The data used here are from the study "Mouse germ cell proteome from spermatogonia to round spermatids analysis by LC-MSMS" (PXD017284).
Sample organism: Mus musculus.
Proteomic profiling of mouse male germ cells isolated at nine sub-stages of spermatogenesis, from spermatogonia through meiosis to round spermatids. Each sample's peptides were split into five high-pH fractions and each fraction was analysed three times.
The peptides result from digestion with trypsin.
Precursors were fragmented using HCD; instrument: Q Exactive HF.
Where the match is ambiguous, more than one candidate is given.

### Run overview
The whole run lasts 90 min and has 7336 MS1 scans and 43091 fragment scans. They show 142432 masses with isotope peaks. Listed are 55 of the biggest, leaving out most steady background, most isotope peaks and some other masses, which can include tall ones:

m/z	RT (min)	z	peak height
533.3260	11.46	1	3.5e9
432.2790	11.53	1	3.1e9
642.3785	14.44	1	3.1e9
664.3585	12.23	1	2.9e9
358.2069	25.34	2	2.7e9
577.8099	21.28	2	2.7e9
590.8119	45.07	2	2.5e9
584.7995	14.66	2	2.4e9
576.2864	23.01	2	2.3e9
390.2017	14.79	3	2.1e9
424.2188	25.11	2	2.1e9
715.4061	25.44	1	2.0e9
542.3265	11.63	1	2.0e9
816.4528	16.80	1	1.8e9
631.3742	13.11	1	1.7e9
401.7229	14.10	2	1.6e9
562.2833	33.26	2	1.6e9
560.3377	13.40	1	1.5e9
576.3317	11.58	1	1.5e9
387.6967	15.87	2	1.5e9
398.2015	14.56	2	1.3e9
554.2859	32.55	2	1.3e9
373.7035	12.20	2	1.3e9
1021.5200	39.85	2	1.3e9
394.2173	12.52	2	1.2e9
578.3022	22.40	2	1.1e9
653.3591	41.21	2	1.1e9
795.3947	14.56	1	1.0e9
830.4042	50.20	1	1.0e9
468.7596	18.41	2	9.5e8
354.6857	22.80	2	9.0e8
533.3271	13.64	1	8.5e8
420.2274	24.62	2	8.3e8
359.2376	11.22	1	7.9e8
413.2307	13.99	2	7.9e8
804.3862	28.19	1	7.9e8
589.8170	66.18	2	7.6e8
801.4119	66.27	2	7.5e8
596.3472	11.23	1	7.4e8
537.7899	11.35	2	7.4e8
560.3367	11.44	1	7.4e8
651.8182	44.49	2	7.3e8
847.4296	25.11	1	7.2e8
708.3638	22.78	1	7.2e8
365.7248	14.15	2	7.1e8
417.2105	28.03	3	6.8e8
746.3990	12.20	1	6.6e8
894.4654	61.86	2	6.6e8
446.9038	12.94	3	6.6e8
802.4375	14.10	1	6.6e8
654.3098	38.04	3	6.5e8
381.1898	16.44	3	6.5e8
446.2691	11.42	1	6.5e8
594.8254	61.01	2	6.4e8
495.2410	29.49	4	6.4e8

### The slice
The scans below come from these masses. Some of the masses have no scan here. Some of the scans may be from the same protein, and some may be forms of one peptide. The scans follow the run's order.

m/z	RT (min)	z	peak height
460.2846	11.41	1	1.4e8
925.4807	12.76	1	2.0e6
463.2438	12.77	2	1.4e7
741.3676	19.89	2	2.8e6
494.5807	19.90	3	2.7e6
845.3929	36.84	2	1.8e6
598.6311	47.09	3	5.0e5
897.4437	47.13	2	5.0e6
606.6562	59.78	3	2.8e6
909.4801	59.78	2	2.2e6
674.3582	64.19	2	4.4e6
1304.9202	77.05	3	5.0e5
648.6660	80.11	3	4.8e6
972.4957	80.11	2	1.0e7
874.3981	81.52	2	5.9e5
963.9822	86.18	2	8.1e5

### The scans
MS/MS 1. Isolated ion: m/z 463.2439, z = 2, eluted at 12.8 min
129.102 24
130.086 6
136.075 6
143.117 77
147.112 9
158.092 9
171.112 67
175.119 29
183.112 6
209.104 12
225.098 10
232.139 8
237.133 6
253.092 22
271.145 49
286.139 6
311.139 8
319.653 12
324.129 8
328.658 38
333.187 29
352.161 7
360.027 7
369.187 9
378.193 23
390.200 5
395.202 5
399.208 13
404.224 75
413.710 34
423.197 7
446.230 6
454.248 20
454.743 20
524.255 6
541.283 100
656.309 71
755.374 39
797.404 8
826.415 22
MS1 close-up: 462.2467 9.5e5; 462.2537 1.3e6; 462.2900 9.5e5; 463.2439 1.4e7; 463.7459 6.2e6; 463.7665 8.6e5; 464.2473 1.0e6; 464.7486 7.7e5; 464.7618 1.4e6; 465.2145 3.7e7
Ion assignments:
175.119 y1
232.139 y2
333.187 y3
404.224 y4
541.283 y5
271.145 y5^2+
656.309 y6
328.658 y6^2+
755.374 y7
378.193 y7^2+
826.415 y8
413.710 y8^2+
171.112 b2
158.092 y1-NH3
524.255 y5-NH3
319.653 y6-H2O^2+
369.187 y7-H2O^2+
143.117 a2
209.104 internal HA
225.098 internal DH-CO
253.092 internal DH
286.139 internal AVD
324.129 internal DHA
352.161 internal VDH
423.197 internal AVDH
Proposed peptide: VAVDHATGR
Confidence: 0.99
Protein: NHL repeat-containing protein 2 (Nhlrc2, Q8BZW8)

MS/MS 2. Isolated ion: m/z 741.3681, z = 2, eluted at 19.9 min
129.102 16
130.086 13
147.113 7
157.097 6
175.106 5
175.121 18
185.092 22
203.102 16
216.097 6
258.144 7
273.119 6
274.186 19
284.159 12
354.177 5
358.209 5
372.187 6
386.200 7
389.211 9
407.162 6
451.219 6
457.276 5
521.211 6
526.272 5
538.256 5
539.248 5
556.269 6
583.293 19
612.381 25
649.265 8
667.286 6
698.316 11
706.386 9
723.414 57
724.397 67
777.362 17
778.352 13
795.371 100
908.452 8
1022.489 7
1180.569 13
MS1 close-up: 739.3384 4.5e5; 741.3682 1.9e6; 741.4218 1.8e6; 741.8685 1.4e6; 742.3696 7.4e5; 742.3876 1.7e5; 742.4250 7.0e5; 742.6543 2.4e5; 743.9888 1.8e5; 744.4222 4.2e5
Ion assignments:
147.113 y1
389.211 y3
526.272 y4
583.293 y5
698.316 y6
795.371 y7
908.452 y8
1022.489 y9
1180.569 y11
203.102 b2
129.102 y1-H2O
130.086 y1-NH3
258.144 y2-NH3
372.187 y3-NH3
778.352 y7-NH3
185.092 b2-H2O
284.159 b3-H2O
556.269 b6-H2O
538.256 b11-H2O^2+
175.106 a2
157.097 internal VG
216.097 internal TN
273.119 internal GTN
386.200 internal GTNI
521.211 internal PN[Deamidated]GHN
649.265 internal PN[Deamidated]GHNQ
Proposed peptide: TTVGTNIPN[Deamidated]GHNQK
Confidence: 0.99
Protein: Activating transcription factor 7-interacting protein 2 (Atf7ip2, Q3UL97)

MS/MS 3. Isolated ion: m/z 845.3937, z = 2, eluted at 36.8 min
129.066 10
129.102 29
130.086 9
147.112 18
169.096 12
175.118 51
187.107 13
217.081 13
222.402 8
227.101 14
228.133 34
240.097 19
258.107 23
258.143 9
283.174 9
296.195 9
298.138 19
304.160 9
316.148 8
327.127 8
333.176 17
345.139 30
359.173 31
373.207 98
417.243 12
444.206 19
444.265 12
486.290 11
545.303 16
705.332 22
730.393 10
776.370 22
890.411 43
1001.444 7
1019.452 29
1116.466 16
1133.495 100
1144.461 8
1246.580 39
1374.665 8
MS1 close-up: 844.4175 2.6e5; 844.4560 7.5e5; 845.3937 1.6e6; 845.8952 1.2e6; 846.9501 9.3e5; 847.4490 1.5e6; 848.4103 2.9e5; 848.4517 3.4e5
Ion assignments:
175.118 y1
304.160 y2
417.243 y3
545.303 y5
705.332 y6
776.370 y7
890.411 y8
1019.452 y9
1133.495 y10
1246.580 y11
187.107 b2
316.148 b3
444.206 b4
1001.444 y9-H2O
1116.466 y10-NH3
169.096 b2-H2O
298.138 b3-H2O
129.066 internal GA
217.081 internal SE
228.133 internal IN
240.097 internal EQ-H2O
258.107 internal EQ
327.127 internal SEQ-H2O
345.139 internal SEQ
Proposed peptide: VSEQINENAC[Carbamidomethyl]GALER
Confidence: 0.99
Protein: Activating transcription factor 7-interacting protein 2 (Atf7ip2, Q3UL97)

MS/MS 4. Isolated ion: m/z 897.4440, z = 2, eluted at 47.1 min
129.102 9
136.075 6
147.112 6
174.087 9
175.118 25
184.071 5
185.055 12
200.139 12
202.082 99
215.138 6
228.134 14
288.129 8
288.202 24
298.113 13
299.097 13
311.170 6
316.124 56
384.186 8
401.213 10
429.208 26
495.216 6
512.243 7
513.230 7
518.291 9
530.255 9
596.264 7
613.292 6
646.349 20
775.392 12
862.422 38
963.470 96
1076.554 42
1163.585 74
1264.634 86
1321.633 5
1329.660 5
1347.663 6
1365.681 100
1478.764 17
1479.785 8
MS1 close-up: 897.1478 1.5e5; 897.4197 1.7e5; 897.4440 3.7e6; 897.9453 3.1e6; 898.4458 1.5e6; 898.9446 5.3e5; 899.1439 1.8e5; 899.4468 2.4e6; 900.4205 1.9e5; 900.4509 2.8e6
Ion assignments:
175.118 y1
288.202 y2
518.291 y4
646.349 y5
775.392 y6
862.422 y7
963.470 y8
1076.554 y9
1163.585 y10
1264.634 y11
1365.681 y12
1478.764 y13
202.082 b2
316.124 b3
429.208 b4
530.255 b5
1347.663 y12-H2O
184.071 b2-H2O
185.055 b2-NH3
298.113 b3-H2O
299.097 b3-NH3
512.243 b5-H2O
513.230 b5-NH3
613.292 b6-H2O
174.087 a2
288.129 a3
401.213 a4
200.139 internal NL-CO
215.138 internal LT
228.134 internal NL
Proposed peptide: NSNLTTSITSEQTEIR
Confidence: 0.99
Protein: Activating transcription factor 7-interacting protein 2 (Atf7ip2, Q3UL97)

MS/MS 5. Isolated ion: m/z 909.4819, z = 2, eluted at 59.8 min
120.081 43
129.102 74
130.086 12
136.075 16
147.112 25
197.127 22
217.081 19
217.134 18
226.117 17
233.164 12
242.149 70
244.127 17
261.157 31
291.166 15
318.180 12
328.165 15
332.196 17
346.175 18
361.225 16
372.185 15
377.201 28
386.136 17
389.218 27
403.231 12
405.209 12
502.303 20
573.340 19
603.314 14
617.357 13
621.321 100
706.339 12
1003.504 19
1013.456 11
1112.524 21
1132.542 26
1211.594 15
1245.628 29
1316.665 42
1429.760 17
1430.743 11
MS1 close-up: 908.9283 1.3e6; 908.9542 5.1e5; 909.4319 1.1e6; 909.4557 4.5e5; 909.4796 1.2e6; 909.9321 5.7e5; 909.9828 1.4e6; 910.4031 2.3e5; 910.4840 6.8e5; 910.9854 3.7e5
Ion assignments:
147.112 y1
261.157 y2
617.357 y5
1003.504 y8
1132.542 y9
1245.628 y10
1316.665 y11
1429.760 y12
242.149 b3
389.218 b4
502.303 b5
573.340 b6
129.102 y1-H2O
130.086 y1-NH3
244.127 y2-NH3
372.185 y3-H2O
361.225 a4
318.180 internal AVF
332.196 internal FLA
120.081 F immonium
Proposed peptide: AAVFLALEEQEKVENK
Confidence: 0.99
Protein: Centrosomal protein 43 (Cep43, Q66JX5)

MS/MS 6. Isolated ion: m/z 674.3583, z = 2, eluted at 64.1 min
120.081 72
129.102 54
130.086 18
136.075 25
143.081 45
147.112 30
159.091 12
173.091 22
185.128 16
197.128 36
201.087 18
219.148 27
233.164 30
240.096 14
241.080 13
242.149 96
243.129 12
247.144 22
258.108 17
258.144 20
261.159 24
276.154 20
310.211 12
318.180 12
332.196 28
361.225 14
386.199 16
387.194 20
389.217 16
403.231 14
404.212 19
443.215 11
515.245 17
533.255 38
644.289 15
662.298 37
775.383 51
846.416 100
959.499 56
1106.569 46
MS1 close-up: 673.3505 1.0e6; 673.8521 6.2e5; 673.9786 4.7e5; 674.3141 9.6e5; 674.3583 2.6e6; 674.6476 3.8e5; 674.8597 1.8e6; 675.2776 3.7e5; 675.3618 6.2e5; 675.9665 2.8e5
Against scan 5, the neutral mass is about 470.25 Da lighter. Shared peaks include that scan's b3, b4 and y1. Moved by the same mass: that scan's y8 to 533.255 (y4 here), y9 to 662.298 (y5 here), y10 to 775.383 (y6 here), y11 to 846.416 (y7 here), y12 to 959.499 (y8 here).
Ion assignments:
147.112 y1
276.154 y2
404.212 y3
533.255 y4
662.298 y5
775.383 y6
846.416 y7
959.499 y8
1106.569 y9
143.081 b2
242.149 b3
389.217 b4
129.102 y1-H2O
130.086 y1-NH3
258.144 y2-H2O
386.199 y3-H2O
515.245 y4-H2O
644.289 y5-H2O
361.225 a4
185.128 internal LA
219.148 internal VF-CO
233.164 internal FL-CO
240.096 internal EQ-H2O
247.144 internal VF
258.108 internal EQ
261.159 internal FL
318.180 internal AVF
332.196 internal FLA
443.215 internal ALEE
120.081 F immonium
Proposed peptide: AAVFLALEEQEK
Confidence: 0.99
Protein: Centrosomal protein 43 (Cep43, Q66JX5) (or a close relative)

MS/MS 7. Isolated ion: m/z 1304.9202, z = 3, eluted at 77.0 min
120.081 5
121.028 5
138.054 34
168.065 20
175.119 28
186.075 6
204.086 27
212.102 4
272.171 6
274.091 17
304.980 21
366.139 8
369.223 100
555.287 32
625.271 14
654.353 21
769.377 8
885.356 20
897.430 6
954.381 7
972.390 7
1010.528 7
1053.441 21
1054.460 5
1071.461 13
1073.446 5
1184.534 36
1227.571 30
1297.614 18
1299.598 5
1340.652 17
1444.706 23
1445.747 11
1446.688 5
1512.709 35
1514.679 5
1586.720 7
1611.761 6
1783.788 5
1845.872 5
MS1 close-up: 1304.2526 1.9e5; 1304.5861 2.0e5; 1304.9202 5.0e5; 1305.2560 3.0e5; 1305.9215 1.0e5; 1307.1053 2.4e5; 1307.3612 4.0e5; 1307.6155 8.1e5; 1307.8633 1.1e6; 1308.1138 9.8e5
Ion assignments:
175.119 y1
272.171 y2
369.223 y3
555.287 y5
654.353 y6
769.377 y7
897.430 y8
1010.528 y9
1227.571 y11
1340.652 y12
1512.709 y14
1611.761 y15
625.271 b5
885.356 b7
972.390 b8
1071.461 b9
1184.534 b10
1297.614 b11
1586.720 b14
954.381 b8-H2O
1053.441 b9-H2O
212.102 internal PN
Proposed peptide: LNEHMMESVLISDSPNNSEGDVGDLGC[Carbamidomethyl]LQDVGEPPR isolated at M+2
Confidence: 0.95
Protein: Trafficking protein particle complex subunit 12 (Trappc12, Q8K2L8)

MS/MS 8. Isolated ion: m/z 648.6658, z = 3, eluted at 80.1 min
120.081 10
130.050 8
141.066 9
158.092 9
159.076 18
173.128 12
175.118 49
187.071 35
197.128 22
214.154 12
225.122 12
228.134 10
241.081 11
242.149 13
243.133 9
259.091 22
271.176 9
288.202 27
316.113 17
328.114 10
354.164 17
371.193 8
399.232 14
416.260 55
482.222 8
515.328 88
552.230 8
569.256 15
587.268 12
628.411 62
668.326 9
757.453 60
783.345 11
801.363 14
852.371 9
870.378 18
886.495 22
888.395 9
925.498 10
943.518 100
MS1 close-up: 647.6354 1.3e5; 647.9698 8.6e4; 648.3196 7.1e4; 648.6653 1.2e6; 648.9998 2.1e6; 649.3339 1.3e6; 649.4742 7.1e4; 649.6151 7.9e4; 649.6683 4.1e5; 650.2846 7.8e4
Ion assignments:
175.118 y1
288.202 y2
416.260 y3
515.328 y4
628.411 y5
757.453 y6
886.495 y7
943.518 y8
242.149 b2
371.193 b3
587.268 b5
801.363 b7
888.395 b8
158.092 y1-NH3
271.176 y2-NH3
399.232 y3-NH3
225.122 b2-NH3
354.164 b3-NH3
482.222 b4-H2O
569.256 b5-H2O
668.326 b6-H2O
783.345 b7-H2O
870.378 b8-H2O
214.154 a2
159.076 internal GE-CO
187.071 internal GE
228.134 internal VQ
241.081 internal EE-H2O
243.133 internal LE
259.091 internal EE
316.113 internal GEE
Proposed peptide: QLEESVDSLGEELVQLR
Confidence: 0.99
Protein: Kinesin-1 heavy chain (Kif5b, Q61768)

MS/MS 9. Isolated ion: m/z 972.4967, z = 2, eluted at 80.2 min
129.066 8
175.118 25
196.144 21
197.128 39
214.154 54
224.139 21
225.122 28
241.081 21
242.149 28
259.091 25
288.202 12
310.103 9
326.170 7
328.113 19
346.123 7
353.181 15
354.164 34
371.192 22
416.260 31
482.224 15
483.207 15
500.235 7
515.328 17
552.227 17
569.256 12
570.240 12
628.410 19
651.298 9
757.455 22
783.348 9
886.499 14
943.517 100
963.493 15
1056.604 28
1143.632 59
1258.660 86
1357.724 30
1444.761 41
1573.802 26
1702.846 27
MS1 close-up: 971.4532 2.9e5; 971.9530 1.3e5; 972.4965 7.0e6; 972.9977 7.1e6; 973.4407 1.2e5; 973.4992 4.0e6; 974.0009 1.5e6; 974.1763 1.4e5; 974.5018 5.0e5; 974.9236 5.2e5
Same neutral mass as scan 8, at another charge and at about the same time. The peaks in common include scan 8's y1, y2, y3, y4, y5, y6, y7 and y8.
Ion assignments:
175.118 y1
288.202 y2
416.260 y3
515.328 y4
628.410 y5
757.455 y6
886.499 y7
943.517 y8
1056.604 y9
1143.632 y10
1258.660 y11
1357.724 y12
1444.761 y13
1573.802 y14
1702.846 y15
242.149 b2
371.192 b3
500.235 b4
224.139 b2-H2O
225.122 b2-NH3
353.181 b3-H2O
354.164 b3-NH3
482.224 b4-H2O
483.207 b4-NH3
569.256 b5-H2O
570.240 b5-NH3
783.348 b7-H2O
214.154 a2
963.493 precursor-H2O^2+
241.081 internal EE-H2O
259.091 internal EE
328.113 internal EES-H2O
346.123 internal EES
Proposed peptide: QLEESVDSLGEELVQLR
Confidence: 0.99
Protein: Kinesin-1 heavy chain (Kif5b, Q61768)

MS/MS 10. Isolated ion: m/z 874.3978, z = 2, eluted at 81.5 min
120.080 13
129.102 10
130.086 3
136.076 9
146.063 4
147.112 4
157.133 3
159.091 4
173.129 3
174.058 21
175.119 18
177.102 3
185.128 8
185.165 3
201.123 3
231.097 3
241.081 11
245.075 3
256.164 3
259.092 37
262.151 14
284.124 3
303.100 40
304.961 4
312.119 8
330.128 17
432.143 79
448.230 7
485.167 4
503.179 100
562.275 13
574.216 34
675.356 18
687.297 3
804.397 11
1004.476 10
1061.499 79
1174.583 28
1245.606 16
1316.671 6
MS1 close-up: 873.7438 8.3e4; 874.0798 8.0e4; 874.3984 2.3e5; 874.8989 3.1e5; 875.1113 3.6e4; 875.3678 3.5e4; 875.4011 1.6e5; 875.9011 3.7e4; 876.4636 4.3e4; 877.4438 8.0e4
Ion assignments:
175.119 y1
262.151 y2
448.230 y3
562.275 y4
675.356 y5
804.397 y6
1004.476 y8
1061.499 y9
1174.583 y10
174.058 b1
303.100 b2
432.143 b3
503.179 b4
574.216 b5
687.297 b6
485.167 b4-H2O
146.063 a1
157.133 internal AL-CO
185.128 internal AL
231.097 internal EE-CO
241.081 internal EE-H2O
256.164 internal AAL
259.092 internal EE
312.119 internal EEA-H2O
330.128 internal EEA
159.091 W immonium
Proposed peptide: [Acetyl]-MEEAALGEAELNWSR
Confidence: 0.99
Protein: Leucine-rich repeat-containing protein 58 (Lrrc58, Q3UGP9)

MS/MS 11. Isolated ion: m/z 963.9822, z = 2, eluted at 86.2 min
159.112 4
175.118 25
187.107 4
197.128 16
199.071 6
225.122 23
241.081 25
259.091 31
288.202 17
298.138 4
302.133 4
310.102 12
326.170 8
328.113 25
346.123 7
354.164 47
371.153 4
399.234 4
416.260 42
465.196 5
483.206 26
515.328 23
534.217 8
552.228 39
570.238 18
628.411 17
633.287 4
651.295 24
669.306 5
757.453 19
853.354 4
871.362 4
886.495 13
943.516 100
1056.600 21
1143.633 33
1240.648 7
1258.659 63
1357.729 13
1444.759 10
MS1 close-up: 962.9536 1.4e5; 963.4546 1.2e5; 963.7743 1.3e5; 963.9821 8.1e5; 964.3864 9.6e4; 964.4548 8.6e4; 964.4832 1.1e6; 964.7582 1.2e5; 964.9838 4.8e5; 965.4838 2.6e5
Compared with scan 8, the neutral mass is about 17.03 Da lighter. Recurring here: scan 8's y1, y2, y3, y4, y5, y6, y7 and y8. Shifted by that mass: scan 8's b2 to 225.122, b3 to 354.164, b5 to 570.238, b8 to 871.362.
Ion assignments:
175.118 y1
288.202 y2
416.260 y3
515.328 y4
628.411 y5
757.453 y6
886.495 y7
943.516 y8
1056.600 y9
1143.633 y10
1258.659 y11
1357.729 y12
1444.759 y13
225.122 b2
354.164 b3
483.206 b4
570.238 b5
669.306 b6
871.362 b8
399.234 y3-NH3
1240.648 y11-H2O
465.196 b4-H2O
552.228 b5-H2O
651.295 b6-H2O
853.354 b8-H2O
197.128 a2
326.170 a3
159.112 internal SV-CO
187.107 internal SV
241.081 internal EE-H2O
259.091 internal EE
302.133 internal SVD
328.113 internal EES-H2O
346.123 internal EES
Proposed peptide: [Gln->pyro-Glu]-QLEESVDSLGEELVQLR
Confidence: 0.99
Protein: Kinesin-1 heavy chain (Kif5b, Q61768)

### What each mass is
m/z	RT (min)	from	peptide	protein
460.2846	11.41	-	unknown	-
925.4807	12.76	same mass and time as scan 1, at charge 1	VAVDHATGR	Nhlrc2
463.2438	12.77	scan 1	VAVDHATGR	Nhlrc2
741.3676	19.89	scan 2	TTVGTNIPN[Deamidated]GHNQK	Atf7ip2
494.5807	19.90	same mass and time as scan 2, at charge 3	TTVGTNIPN[Deamidated]GHNQK	Atf7ip2
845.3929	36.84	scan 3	VSEQINENAC[Carbamidomethyl]GALER	Atf7ip2
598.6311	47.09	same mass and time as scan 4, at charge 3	NSNLTTSITSEQTEIR	Atf7ip2
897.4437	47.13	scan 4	NSNLTTSITSEQTEIR	Atf7ip2
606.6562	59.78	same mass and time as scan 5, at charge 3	AAVFLALEEQEKVENK	Cep43
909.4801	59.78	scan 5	AAVFLALEEQEKVENK	Cep43
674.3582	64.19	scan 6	AAVFLALEEQEK	Cep43 (or a close relative)
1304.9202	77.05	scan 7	LNEHMMESVLISDSPNNSEGDVGDLGC[Carbamidomethyl]LQDVGEPPR isolated at M+2	Trappc12
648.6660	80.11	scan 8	QLEESVDSLGEELVQLR	Kif5b
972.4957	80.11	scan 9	QLEESVDSLGEELVQLR	Kif5b
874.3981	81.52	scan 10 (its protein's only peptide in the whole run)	[Acetyl]-MEEAALGEAELNWSR	Lrrc58 (rests on one peptide)
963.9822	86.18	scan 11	[Gln->pyro-Glu]-QLEESVDSLGEELVQLR	Kif5b

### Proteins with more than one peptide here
- Scans 2, 3 and 4: 3 peptides of Activating transcription factor 7-interacting protein 2 (Atf7ip2, Q3UL97). These scans cover residues 40-53, 67-81 and 232-247 of its 452 residues.
- Scans 5 and 6: 2 peptides of Centrosomal protein 43 (Cep43, Q66JX5). These scans cover residues 39-54 of its 399 residues. 1 of the peptides could also come from a close relative.